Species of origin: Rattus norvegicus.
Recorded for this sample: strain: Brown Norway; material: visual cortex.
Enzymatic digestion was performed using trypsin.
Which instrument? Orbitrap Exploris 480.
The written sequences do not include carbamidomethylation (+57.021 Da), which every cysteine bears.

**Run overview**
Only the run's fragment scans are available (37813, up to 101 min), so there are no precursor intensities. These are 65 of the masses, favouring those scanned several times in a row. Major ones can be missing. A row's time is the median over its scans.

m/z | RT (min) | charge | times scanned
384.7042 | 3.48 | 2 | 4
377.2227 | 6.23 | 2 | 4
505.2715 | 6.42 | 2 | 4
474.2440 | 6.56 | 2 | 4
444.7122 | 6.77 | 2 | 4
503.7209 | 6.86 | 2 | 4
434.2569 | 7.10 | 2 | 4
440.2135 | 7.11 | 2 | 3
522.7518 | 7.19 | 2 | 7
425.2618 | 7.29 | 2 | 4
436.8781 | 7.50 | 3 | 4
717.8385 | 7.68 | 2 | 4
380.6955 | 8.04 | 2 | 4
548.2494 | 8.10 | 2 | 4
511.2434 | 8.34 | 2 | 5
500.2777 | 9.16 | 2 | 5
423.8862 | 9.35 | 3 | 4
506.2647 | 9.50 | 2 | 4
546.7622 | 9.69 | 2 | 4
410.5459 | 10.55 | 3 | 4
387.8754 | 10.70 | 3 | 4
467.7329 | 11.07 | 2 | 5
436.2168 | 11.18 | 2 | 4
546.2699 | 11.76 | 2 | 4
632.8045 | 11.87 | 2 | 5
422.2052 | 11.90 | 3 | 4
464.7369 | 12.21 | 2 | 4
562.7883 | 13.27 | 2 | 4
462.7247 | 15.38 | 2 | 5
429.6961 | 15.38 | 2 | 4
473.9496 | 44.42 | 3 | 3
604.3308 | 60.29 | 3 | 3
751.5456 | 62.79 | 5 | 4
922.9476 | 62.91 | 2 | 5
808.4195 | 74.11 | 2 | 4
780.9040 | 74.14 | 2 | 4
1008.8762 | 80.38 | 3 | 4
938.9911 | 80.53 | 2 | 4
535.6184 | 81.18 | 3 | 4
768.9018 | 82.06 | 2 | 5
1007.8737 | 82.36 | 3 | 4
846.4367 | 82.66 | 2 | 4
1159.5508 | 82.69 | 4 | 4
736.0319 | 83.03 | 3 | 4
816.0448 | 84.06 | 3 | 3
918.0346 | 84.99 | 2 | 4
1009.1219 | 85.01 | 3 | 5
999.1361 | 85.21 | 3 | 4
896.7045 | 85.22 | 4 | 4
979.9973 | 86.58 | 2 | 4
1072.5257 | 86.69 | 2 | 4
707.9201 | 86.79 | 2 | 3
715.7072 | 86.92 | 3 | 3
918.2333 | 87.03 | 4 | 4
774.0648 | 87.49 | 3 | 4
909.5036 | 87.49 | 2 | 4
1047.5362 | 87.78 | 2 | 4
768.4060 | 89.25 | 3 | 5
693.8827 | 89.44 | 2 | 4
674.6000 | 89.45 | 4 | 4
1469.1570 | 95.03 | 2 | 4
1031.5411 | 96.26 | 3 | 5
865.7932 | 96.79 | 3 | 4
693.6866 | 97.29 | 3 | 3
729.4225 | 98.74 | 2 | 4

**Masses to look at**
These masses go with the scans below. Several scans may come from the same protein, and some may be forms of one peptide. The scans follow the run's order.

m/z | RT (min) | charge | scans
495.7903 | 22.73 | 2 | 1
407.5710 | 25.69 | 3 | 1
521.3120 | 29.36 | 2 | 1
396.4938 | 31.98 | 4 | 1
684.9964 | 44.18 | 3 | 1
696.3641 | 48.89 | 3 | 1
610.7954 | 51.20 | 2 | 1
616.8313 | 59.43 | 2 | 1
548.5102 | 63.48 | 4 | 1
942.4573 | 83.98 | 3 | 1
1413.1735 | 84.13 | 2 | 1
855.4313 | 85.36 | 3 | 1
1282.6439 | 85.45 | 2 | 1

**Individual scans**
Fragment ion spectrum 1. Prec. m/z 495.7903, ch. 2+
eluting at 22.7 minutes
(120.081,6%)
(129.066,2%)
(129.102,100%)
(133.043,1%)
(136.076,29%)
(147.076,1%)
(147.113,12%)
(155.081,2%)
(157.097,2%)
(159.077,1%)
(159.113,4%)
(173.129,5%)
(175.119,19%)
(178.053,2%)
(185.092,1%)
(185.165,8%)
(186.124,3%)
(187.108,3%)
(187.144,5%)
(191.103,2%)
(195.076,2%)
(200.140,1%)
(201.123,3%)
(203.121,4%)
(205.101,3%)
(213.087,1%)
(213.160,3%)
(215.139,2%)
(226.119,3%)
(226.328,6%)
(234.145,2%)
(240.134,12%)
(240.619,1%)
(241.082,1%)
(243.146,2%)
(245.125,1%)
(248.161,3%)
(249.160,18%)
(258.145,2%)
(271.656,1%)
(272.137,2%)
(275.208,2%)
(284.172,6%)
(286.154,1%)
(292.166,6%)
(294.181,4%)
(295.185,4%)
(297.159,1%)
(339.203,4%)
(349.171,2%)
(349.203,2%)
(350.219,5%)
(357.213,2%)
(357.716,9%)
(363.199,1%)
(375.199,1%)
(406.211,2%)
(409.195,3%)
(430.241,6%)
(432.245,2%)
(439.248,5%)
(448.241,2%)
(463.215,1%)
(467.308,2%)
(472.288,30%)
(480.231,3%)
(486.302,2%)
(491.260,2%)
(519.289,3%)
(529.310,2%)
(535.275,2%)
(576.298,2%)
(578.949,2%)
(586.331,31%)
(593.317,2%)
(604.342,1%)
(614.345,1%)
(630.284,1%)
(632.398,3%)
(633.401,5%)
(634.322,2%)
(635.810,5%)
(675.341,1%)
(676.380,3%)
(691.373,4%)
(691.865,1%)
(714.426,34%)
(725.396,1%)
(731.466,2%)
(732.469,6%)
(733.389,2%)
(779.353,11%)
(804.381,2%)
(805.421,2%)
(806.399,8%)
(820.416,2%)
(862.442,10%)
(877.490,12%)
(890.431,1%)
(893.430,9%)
Candidate: IYKNPSLR
Conf.: 98%
From: Adenylyl cyclase-associated protein 2 (Cap2, P52481)
Peak labels: 136.076 is immonium Y, 175.119 is y1, 249.160 is a2, 349.203 is y6-NH3^2+, 357.716 is y6^2+, 406.211 is internal YKN, 430.241 is y7-H2O^2+, 439.248 is y7^2+, 472.288 is y4, 519.289 is b4, 586.331 is y5, 714.426 is y6, 877.490 is y7

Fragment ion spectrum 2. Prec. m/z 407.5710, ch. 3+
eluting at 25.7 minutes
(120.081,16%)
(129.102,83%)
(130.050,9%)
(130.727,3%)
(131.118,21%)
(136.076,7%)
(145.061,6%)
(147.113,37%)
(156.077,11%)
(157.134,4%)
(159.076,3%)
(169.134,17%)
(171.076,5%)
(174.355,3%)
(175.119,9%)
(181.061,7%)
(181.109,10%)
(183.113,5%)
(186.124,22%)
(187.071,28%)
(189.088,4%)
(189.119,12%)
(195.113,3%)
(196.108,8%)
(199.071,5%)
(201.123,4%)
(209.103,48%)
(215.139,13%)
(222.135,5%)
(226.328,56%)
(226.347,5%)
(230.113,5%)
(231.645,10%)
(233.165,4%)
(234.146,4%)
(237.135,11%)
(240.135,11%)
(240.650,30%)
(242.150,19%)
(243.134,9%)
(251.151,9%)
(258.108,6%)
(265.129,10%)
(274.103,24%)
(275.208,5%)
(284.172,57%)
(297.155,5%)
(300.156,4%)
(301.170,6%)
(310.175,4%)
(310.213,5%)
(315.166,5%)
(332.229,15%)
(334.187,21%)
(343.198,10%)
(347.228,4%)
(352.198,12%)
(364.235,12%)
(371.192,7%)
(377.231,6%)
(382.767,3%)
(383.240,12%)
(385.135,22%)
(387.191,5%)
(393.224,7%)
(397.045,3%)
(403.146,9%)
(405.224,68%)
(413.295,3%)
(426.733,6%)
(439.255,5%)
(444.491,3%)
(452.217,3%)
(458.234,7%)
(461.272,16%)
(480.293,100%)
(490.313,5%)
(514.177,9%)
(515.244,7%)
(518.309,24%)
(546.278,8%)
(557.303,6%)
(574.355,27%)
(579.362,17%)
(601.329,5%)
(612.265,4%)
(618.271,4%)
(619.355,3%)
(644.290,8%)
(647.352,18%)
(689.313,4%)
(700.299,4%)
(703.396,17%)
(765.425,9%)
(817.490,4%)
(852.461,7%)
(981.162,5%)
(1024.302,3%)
Candidate: HAPVLELEGKK
Conf.: 99%
From: Adenylyl cyclase-associated protein 2 (Cap2, P52481)
Peak labels: 129.102 is y1-H2O, 147.113 is y1, 181.109 is a2, 209.103 is b2, 222.135 is y4-H2O^2+, 275.208 is y2, 297.155 is internal EGK-H2O, 300.156 is internal LEG, 310.213 is internal PVL, 315.166 is internal EGK, 332.229 is y3, 343.198 is y6-H2O^2+, 377.231 is a4, 405.224 is b4, 439.255 is internal PVLE, 461.272 is y4, 490.313 is a5, 518.309 is b5, 574.355 is y5, 619.355 is a6, 647.352 is b6, 703.396 is y6
Looks chimeric with: LQESGEVPVHK (3+, m/z 408.22): 242.150 is b2, 284.172 is y2, 371.192 is b3, 383.240 is y3, 480.293 is y4, 515.244 is b5, 579.362 is y5, 644.290 is b6, 765.425 is y7, 852.461 is y8

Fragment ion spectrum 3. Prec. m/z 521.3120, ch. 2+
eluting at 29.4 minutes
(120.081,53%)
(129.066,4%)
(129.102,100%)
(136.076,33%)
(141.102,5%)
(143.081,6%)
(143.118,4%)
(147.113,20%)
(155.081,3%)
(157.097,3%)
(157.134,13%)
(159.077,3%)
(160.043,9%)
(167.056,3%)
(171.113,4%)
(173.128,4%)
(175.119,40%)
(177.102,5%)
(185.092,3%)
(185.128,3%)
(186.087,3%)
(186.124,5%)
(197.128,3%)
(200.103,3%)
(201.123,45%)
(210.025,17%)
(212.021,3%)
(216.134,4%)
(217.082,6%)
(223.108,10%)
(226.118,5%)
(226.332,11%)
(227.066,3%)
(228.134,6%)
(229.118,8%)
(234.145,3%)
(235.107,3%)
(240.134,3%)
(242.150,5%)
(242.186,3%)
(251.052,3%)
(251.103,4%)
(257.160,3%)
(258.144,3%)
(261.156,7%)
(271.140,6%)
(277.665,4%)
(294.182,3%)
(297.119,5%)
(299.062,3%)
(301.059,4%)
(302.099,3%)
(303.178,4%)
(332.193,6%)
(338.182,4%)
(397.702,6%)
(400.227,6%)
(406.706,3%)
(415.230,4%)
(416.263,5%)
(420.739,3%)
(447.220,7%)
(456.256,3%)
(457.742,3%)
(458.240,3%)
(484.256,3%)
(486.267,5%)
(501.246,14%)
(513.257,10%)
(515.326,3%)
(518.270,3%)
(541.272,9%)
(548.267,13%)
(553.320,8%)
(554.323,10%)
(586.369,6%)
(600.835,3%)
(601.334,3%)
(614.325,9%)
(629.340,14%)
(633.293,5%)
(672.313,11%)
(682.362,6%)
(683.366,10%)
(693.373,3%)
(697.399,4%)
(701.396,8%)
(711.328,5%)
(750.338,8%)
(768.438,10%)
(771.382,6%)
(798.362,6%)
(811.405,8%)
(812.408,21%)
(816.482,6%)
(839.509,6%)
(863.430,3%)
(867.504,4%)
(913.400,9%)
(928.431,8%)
Candidate: AIRDAGLAVR
Conf.: 90%
From: Bifunctional purine biosynthesis protein ATIC (Atic, O35567)
Peak labels: 157.134 is a2, 175.119 is y1, 185.128 is b2, 257.160 is y2-NH3, 420.739 is y8-NH3^2+, 456.256 is b4, 515.326 is y5, 586.369 is y6, 697.399 is b7, 701.396 is y7, 768.438 is b8, 839.509 is a9, 867.504 is b9
Looks chimeric with: KTGQAAGFSYTDANK (3+, m/z 520.25): 147.113 is y1, 261.156 is y2, 332.193 is y3, 415.230 is b4, 447.220 is y4, 486.267 is b5, 548.267 is y5, 614.325 is b7, 711.328 is y6, 798.362 is y7

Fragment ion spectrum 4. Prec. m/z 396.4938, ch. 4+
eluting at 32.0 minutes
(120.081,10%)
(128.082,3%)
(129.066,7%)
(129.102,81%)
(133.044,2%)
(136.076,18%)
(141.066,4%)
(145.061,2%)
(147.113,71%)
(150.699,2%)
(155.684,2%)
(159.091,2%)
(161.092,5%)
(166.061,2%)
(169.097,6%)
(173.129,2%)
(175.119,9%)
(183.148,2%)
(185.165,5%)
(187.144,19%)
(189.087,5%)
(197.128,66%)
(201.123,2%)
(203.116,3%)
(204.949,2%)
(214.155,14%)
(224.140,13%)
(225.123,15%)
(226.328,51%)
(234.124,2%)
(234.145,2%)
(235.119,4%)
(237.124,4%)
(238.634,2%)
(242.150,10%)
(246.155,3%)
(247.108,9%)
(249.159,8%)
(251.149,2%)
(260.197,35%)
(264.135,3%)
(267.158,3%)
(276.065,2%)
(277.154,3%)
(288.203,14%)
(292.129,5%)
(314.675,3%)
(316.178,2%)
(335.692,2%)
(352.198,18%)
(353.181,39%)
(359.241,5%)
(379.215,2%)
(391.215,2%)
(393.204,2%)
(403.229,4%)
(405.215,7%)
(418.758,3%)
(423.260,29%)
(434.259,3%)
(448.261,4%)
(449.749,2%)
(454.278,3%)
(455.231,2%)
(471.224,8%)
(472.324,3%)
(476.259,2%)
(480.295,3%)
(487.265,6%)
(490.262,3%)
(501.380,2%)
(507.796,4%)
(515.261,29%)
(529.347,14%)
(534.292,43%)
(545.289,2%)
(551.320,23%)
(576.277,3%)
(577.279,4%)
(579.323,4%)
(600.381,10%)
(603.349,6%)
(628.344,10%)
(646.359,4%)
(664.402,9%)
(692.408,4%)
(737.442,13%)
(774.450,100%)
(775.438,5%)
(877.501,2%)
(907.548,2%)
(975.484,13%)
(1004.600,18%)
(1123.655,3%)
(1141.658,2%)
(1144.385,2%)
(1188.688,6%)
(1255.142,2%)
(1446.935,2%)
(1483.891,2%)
Candidate: VKTLHPAVHAGILAR
Conf.: 90%
From: Bifunctional purine biosynthesis protein ATIC (Atic, O35567)
Peak labels: 175.119 is y1, 246.155 is y2, 359.241 is y3, 418.758 is y8^2+, 454.278 is y9^2+, 472.324 is y4, 529.347 is y5, 600.381 is y6, 737.442 is y7, 907.548 is y9, 1004.600 is y10, 1141.658 is y11, 1483.891 is y14

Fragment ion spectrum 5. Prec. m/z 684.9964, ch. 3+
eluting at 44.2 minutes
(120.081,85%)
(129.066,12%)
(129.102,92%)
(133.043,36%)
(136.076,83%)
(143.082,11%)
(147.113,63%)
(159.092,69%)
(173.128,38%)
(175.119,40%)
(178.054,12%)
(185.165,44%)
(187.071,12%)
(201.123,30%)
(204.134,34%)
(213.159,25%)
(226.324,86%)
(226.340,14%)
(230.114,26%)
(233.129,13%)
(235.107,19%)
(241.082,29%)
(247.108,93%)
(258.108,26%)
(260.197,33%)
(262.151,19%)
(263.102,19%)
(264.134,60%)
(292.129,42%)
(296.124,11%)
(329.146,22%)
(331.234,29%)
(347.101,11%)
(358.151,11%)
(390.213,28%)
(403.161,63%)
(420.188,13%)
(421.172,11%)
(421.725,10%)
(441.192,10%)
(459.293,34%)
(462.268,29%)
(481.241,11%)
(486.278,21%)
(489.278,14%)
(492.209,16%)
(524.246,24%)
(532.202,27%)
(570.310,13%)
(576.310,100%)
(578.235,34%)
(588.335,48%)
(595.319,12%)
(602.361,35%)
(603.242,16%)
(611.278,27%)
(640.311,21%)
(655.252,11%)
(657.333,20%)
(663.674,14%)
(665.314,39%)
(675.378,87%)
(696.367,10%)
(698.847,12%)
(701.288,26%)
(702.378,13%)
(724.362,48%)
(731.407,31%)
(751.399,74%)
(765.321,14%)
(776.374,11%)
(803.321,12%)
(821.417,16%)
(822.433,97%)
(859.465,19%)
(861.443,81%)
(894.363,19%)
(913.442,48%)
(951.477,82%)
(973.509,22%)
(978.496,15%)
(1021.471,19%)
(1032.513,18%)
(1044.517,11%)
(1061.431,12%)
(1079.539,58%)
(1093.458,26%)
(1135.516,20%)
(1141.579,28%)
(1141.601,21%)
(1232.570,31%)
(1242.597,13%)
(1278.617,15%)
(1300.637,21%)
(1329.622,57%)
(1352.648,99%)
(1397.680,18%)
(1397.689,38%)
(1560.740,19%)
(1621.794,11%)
Candidate: LSSGLHEPPGGCGEVNSLSR
Conf.: 99%
From: Adenylyl cyclase-associated protein 2 (Cap2, P52481)
Peak labels: 133.043 is immonium C(cam), 173.128 is a2, 175.119 is y1, 201.123 is b2, 262.151 is y2, 347.101 is internal CGE, 462.268 is y4, 576.310 is y5, 595.319 is b6, 665.314 is y13^2+, 675.378 is y6, 696.367 is a7, 724.362 is b7, 821.417 is b8, 861.443 is y8, 1021.471 is y9, 1032.513 is b11, 1135.516 is y11, 1232.570 is y12, 1329.622 is y13
Looks chimeric with: IVYGHLDDPANQEIERGK (3+, m/z 685.35): 147.113 is y1, 204.134 is y2, 213.159 is b2, 489.278 is y4, 602.361 is y5, 731.407 is y6, 859.465 is y7, 913.442 is b8, 973.509 is y8, 1141.601 is y10, 1621.794 is y14

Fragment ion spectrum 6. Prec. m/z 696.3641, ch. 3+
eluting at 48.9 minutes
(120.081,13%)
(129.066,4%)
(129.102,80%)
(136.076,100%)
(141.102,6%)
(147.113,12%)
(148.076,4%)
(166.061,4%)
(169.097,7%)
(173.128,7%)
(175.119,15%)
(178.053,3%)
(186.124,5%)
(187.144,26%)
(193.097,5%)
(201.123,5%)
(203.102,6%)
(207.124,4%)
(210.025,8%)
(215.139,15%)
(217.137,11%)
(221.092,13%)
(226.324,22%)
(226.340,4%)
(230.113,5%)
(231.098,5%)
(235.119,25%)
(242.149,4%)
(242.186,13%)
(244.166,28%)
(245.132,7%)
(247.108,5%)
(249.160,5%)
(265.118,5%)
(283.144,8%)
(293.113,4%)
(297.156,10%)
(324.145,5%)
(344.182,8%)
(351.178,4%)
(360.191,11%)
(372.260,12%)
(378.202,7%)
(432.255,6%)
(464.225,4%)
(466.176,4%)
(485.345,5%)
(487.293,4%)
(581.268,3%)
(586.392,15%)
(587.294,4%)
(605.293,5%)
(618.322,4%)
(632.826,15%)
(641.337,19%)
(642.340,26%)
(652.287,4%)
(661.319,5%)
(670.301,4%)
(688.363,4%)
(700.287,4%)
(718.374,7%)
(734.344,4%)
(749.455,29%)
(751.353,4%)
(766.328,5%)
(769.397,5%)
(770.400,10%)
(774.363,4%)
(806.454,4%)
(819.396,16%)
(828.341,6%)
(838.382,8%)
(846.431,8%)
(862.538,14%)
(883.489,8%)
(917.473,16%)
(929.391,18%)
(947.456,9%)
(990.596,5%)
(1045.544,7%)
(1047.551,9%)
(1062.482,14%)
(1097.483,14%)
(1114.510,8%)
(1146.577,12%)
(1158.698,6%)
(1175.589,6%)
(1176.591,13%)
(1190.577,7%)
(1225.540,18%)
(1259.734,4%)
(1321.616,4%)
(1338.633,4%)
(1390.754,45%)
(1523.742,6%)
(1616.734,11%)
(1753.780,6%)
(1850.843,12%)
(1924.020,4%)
Candidate: YGMNPHQTPAQLYTLKPK
Conf.: 99%
From: Bifunctional purine biosynthesis protein ATIC (Atic, O35567)
Peak labels: 129.102 is y1-H2O, 136.076 is immonium Y, 147.113 is y1, 193.097 is a2, 221.092 is b2, 244.166 is y2, 297.156 is internal PAQ, 360.191 is internal LYT-H2O, 372.260 is y3, 378.202 is internal LYT, 464.225 is internal PHQT, 466.176 is b4, 485.345 is y4, 487.293 is y8-NH3^2+, 586.392 is y5, 700.287 is b6, 749.455 is y6, 751.353 is b13^2+, 828.341 is b7, 862.538 is y7, 929.391 is b8, 990.596 is y8, 1097.483 is b10, 1158.698 is y10, 1225.540 is b11, 1259.734 is y11, 1338.633 is b12, 1924.020 is y17
Looks chimeric with: TIEYLQPNPASR (2+, m/z 694.86): 175.119 is y1, 215.139 is b2, 344.182 is b3, 641.337 is y6, 769.397 is y7, 1045.544 is y9

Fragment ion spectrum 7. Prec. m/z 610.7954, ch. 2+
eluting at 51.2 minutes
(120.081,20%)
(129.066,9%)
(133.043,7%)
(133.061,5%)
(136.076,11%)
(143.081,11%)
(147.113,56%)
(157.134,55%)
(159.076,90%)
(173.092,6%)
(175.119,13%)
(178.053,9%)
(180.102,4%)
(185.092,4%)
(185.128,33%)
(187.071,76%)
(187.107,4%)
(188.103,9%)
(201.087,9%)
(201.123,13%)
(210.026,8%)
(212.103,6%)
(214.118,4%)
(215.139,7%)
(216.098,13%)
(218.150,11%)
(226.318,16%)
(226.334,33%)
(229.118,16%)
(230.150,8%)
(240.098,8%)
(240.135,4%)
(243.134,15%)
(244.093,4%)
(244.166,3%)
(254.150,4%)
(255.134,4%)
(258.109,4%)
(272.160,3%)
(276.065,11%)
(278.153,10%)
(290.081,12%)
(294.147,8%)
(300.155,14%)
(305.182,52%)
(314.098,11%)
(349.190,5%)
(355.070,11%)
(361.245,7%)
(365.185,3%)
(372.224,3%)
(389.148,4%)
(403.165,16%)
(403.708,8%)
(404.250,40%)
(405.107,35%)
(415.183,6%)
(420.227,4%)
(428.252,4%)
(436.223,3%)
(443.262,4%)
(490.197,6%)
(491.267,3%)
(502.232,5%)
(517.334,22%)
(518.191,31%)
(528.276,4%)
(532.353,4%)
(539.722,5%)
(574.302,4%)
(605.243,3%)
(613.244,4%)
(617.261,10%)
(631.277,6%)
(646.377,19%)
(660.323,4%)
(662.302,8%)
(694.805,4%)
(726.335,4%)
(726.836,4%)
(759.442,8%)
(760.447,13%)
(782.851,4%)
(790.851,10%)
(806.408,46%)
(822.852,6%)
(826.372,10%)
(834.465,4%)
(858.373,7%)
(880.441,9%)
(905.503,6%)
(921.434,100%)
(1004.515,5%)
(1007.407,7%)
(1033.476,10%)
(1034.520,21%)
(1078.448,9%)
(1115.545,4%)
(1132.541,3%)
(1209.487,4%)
Candidate: DALDCEIVSAK
Conf.: 99%
From: Adenylyl cyclase-associated protein 2 (Cap2, P52481)
Peak labels: 133.043 is immonium C(cam), 147.113 is y1, 157.134 is internal AL-CO, 159.076 is a2, 185.128 is internal AL, 187.071 is b2, 187.107 is internal VS, 201.123 is y2-NH3, 215.139 is internal EI-CO, 218.150 is y2, 229.118 is internal LD, 243.134 is internal EI, 272.160 is a3, 276.065 is internal DC, 290.081 is internal CE, 300.155 is b3, 305.182 is y3, 389.148 is internal LDC, 403.165 is internal CEI, 403.708 is y7^2+, 404.250 is y4, 405.107 is internal DCE, 415.183 is b4, 502.232 is internal CEIV, 517.334 is y5, 518.191 is internal LDCE, 646.377 is y6, 806.408 is y7, 921.434 is y8, 1034.520 is y9

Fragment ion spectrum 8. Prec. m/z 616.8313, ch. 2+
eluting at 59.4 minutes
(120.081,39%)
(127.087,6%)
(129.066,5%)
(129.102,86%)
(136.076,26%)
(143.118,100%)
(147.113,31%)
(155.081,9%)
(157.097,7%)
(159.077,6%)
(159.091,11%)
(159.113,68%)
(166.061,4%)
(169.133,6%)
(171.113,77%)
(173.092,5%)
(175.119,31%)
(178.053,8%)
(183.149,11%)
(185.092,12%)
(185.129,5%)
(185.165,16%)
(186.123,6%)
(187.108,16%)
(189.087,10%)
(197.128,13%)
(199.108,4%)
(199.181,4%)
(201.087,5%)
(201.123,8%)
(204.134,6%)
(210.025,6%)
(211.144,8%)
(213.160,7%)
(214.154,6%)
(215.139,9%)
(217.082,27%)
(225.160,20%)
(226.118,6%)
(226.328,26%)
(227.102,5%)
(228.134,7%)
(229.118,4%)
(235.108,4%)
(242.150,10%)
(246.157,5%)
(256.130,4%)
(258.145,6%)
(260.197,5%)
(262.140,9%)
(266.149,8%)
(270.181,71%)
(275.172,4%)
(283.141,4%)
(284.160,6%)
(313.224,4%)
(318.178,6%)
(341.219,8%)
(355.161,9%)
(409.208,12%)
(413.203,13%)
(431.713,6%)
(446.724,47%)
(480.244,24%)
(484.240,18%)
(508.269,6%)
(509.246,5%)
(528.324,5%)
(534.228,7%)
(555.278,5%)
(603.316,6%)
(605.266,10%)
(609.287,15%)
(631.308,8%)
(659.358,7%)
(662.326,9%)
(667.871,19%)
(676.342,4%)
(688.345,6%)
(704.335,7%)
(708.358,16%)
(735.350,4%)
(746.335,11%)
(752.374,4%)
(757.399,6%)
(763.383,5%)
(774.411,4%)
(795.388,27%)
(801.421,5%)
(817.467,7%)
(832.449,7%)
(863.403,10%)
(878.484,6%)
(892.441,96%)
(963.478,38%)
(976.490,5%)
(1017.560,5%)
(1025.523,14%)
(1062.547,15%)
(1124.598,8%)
Candidate: GIVAPSVEAFDK
Conf.: 99%
From: Adenylyl cyclase-associated protein 2 (Cap2, P52481)
Peak labels: 120.081 is immonium F, 129.102 is y1-H2O, 143.118 is a2, 147.113 is y1, 157.097 is internal PS-CO, 159.113 is internal SV-CO, 171.113 is b2, 173.092 is internal EA-CO, 185.092 is internal PS, 185.165 is internal IV-CO, 187.108 is internal SV, 201.087 is internal EA, 201.123 is internal VE-CO, 213.160 is internal IV, 229.118 is internal VE, 256.130 is internal APS, 262.140 is y2, 266.149 is internal PSV-H2O, 270.181 is b3, 284.160 is internal PSV, 313.224 is a4, 341.219 is b4, 409.208 is y3, 413.203 is internal PSVE, 446.724 is y8^2+, 480.244 is y4, 484.240 is internal PSVEA, 609.287 is y5, 631.308 is internal PSVEAF, 708.358 is y6, 795.388 is y7, 892.441 is y8, 963.478 is y9, 1062.547 is y10

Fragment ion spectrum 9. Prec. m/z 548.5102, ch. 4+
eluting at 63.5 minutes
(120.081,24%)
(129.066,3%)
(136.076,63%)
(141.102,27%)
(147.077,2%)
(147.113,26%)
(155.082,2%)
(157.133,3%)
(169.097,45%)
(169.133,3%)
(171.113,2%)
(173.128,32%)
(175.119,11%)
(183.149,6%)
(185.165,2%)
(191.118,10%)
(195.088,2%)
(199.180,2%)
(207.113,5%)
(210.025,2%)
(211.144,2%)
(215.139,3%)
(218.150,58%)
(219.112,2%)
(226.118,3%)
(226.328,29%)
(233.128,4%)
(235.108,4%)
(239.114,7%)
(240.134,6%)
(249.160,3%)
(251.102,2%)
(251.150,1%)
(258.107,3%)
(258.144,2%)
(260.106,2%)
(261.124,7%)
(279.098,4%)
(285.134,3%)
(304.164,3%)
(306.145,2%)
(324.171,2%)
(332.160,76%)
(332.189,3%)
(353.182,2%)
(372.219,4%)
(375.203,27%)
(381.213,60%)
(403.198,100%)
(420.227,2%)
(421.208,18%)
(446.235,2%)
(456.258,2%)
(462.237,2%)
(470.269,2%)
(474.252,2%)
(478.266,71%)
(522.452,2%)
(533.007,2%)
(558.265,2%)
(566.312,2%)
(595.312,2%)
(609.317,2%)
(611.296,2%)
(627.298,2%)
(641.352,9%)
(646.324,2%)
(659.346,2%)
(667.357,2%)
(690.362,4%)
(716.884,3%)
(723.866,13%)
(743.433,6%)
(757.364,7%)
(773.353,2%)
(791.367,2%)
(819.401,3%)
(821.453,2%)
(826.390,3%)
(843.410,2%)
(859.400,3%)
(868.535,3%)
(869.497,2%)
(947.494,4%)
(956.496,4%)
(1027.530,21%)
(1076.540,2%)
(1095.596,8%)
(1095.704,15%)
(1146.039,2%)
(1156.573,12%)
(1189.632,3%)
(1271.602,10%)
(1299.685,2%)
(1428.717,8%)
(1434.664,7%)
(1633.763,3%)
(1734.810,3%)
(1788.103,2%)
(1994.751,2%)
Candidate: AFTHTAQYDEAISDYFRR
Conf.: 99%
From: Bifunctional purine biosynthesis protein ATIC (Atic, O35567)
Peak labels: 120.081 is immonium F, 136.076 is immonium Y, 175.119 is y1, 191.118 is a2, 219.112 is b2, 558.265 is b5, 611.296 is b6-H2O, 627.298 is y10-H2O^2+, 641.352 is y4, 757.364 is b7, 773.353 is y12-NH3^2+, 826.390 is y6-NH3, 843.410 is y6, 859.400 is y14-NH3^2+, 956.496 is y7, 1027.530 is y8, 1156.573 is y9, 1271.602 is y10, 1434.664 is y11, 1633.763 is y13, 1734.810 is y14

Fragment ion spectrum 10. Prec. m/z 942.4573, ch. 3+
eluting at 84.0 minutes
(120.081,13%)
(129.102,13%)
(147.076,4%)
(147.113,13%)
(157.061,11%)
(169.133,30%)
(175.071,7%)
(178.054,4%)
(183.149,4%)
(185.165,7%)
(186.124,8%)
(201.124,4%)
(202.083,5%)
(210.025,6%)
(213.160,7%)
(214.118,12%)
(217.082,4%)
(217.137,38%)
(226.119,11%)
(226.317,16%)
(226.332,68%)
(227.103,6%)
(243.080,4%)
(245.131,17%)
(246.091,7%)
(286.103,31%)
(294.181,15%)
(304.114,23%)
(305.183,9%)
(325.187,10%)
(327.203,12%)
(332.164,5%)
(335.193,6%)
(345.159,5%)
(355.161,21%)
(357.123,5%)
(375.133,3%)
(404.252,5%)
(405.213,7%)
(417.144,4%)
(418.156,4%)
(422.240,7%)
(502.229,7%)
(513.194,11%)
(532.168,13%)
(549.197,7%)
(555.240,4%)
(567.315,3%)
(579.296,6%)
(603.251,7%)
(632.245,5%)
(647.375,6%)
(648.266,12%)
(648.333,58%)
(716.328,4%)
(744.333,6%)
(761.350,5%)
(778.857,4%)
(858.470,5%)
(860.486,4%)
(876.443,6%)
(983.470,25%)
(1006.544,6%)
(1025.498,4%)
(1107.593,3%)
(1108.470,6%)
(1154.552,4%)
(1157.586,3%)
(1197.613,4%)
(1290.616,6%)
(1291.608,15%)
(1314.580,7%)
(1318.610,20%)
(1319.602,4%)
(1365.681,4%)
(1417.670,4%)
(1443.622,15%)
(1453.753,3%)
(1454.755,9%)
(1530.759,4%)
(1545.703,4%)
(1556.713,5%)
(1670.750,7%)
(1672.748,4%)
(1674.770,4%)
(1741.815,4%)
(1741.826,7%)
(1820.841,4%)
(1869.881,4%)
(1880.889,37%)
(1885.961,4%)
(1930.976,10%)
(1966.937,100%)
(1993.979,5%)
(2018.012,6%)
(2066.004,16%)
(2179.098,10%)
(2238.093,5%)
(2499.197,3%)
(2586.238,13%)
Candidate: SSEMNVLVPQGDDYREFPIPEQFK
Conf.: 99%
From: Adenylyl cyclase-associated protein 2 (Cap2, P52481)
Peak labels: 120.081 is immonium F, 129.102 is y1-H2O, 147.076 is a2, 147.113 is y1, 157.061 is b2-H2O, 175.071 is b2, 286.103 is b3-H2O, 294.181 is y2, 304.114 is b3, 325.187 is internal VPQ, 327.203 is internal NVL, 345.159 is internal MNV, 355.161 is internal PEQ, 357.123 is internal EMN-H2O, 375.133 is internal EMN, 405.213 is y3-NH3, 417.144 is b4-H2O, 422.240 is y3, 502.229 is internal PEQF, 513.194 is internal PQGDD, 532.168 is b5-NH3, 549.197 is b5, 648.266 is b6, 648.333 is y5, 761.350 is b7, 858.470 is y7, 983.470 is y16^2+, 1453.753 is y11

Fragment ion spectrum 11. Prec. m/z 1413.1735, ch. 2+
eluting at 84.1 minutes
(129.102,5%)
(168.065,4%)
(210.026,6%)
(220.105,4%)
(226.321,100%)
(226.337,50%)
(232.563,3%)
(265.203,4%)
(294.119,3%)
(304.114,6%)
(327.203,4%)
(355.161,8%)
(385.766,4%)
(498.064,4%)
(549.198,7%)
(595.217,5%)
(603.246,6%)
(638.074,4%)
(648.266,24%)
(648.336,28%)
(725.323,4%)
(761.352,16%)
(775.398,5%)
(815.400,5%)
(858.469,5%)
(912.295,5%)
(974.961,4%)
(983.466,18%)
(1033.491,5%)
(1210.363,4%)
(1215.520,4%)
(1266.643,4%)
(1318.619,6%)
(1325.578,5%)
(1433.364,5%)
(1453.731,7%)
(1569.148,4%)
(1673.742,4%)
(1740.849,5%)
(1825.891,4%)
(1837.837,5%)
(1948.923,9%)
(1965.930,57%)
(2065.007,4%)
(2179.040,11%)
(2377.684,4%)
Same neutral mass as scan 10, at another charge and at about the same time. The peaks in common include scan 10's b3, b5, b6, b7, y5, y7, y11 and y16^2+.
Candidate: SSEMNVLVPQGDDYREFPIPEQFK
Conf.: 90%
From: Adenylyl cyclase-associated protein 2 (Cap2, P52481)
Peak labels: 129.102 is y1-H2O, 304.114 is b3, 327.203 is internal NVL, 355.161 is internal PEQ, 549.198 is b5, 648.266 is b6, 648.336 is y5, 761.352 is b7, 858.469 is y7, 974.961 is y16-NH3^2+, 983.466 is y16^2+, 1453.731 is y11, 1673.742 is b15-H2O, 1948.923 is y16-NH3, 1965.930 is y16, 2065.007 is y17

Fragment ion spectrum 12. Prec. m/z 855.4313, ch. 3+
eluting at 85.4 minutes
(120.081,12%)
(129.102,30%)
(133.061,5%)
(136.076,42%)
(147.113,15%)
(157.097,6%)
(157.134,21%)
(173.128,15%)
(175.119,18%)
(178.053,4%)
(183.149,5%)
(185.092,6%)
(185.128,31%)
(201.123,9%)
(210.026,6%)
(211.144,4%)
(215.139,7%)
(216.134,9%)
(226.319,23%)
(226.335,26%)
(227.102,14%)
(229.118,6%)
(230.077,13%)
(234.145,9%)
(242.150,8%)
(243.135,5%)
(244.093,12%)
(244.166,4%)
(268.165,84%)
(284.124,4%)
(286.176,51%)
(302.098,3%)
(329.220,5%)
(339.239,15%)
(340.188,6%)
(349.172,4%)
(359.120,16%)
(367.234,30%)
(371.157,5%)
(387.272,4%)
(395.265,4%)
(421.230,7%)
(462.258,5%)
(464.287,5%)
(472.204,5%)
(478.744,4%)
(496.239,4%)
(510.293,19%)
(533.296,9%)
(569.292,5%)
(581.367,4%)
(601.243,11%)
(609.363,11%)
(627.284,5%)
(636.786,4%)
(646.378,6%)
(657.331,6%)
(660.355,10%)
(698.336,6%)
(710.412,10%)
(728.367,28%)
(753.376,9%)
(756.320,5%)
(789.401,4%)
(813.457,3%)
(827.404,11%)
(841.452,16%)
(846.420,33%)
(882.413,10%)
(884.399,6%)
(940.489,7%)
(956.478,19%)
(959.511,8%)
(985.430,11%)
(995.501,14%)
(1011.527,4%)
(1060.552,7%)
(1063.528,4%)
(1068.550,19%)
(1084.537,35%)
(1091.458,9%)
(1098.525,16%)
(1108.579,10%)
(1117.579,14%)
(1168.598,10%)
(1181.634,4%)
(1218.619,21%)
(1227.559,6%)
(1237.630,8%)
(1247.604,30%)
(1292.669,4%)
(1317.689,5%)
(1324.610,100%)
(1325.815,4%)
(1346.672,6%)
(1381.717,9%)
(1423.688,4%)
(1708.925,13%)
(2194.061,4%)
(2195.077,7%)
Candidate: RAEVSNAIDQYVTGTIGEGEDLVK
Conf.: 99%
From: Bifunctional purine biosynthesis protein ATIC (Atic, O35567)
Peak labels: 129.102 is y1-H2O, 136.076 is immonium Y, 147.113 is y1, 244.093 is internal GEG, 302.098 is internal GED, 421.230 is b8^2+, 478.744 is b9^2+, 657.331 is b6, 660.355 is y6, 728.367 is b7, 789.401 is y7, 813.457 is a8, 841.452 is b8, 846.420 is y8, 956.478 is b9, 959.511 is y9, 1060.552 is y10, 1084.537 is b10, 1117.579 is y11, 1218.619 is y12, 1247.604 is b11, 1317.689 is y13, 1346.672 is b12

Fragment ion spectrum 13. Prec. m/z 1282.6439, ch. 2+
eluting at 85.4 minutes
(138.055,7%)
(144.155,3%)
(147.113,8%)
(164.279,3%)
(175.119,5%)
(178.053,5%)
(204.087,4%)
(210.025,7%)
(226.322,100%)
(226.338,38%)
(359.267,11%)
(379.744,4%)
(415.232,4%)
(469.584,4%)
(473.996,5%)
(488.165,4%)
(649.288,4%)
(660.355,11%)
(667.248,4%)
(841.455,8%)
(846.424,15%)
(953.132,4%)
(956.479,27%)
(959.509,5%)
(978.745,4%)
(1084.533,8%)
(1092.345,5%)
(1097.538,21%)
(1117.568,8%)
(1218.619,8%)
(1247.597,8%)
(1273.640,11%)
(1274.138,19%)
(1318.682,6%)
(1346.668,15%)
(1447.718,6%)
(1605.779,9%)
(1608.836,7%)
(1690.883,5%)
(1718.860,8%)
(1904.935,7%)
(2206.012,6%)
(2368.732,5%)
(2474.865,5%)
The same neutral mass as scan 12, in a different charge state and at about the same time. Recurring here: scan 12's b11, b12, y1, y6, y8, y9, y11 and y12.
Candidate: RAEVSNAIDQYVTGTIGEGEDLVK
Conf.: 90%
From: Bifunctional purine biosynthesis protein ATIC (Atic, O35567)
Peak labels: 147.113 is y1, 359.267 is y3, 660.355 is y6, 841.455 is b8, 846.424 is y8, 956.479 is b9, 959.509 is y9, 1084.533 is b10, 1117.568 is y11, 1218.619 is y12, 1247.597 is b11, 1273.640 is precursor-H2O^2+, 1274.138 is precursor-NH3^2+, 1318.682 is a12, 1346.668 is b12, 1447.718 is b13, 1605.779 is b15, 1608.836 is y15, 1690.883 is a16, 1718.860 is b16, 1904.935 is b18, 2206.012 is b21

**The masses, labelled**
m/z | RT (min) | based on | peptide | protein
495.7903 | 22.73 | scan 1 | IYKNPSLR | Cap2
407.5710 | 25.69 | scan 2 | HAPVLELEGKK | Cap2
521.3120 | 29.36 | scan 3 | AIRDAGLAVR | Atic
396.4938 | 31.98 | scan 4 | VKTLHPAVHAGILAR | Atic
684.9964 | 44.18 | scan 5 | LSSGLHEPPGGCGEVNSLSR | Cap2
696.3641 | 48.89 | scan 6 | YGMNPHQTPAQLYTLKPK | Atic
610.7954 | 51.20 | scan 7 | DALDCEIVSAK | Cap2
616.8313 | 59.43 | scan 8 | GIVAPSVEAFDK | Cap2
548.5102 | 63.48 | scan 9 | AFTHTAQYDEAISDYFRR | Atic
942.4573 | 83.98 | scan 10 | SSEMNVLVPQGDDYREFPIPEQFK | Cap2
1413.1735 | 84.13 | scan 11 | SSEMNVLVPQGDDYREFPIPEQFK | Cap2
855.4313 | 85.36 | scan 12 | RAEVSNAIDQYVTGTIGEGEDLVK | Atic
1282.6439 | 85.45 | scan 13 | RAEVSNAIDQYVTGTIGEGEDLVK | Atic

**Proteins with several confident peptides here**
- Scans 1, 2, 5, 7, 8, 10 and 11: 6 peptides of Adenylyl cyclase-associated protein 2 (Cap2, P52481). These scans cover residues 21-52, 287-294, 321-331 and 426-460 of its 477 residues.
- Scans 3, 4, 6, 9, 12 and 13: 5 peptides of Bifunctional purine biosynthesis protein ATIC (Atic, O35567). These scans cover residues 40-49, 65-79, 178-195, 208-225 and 484-507 of its 592 residues.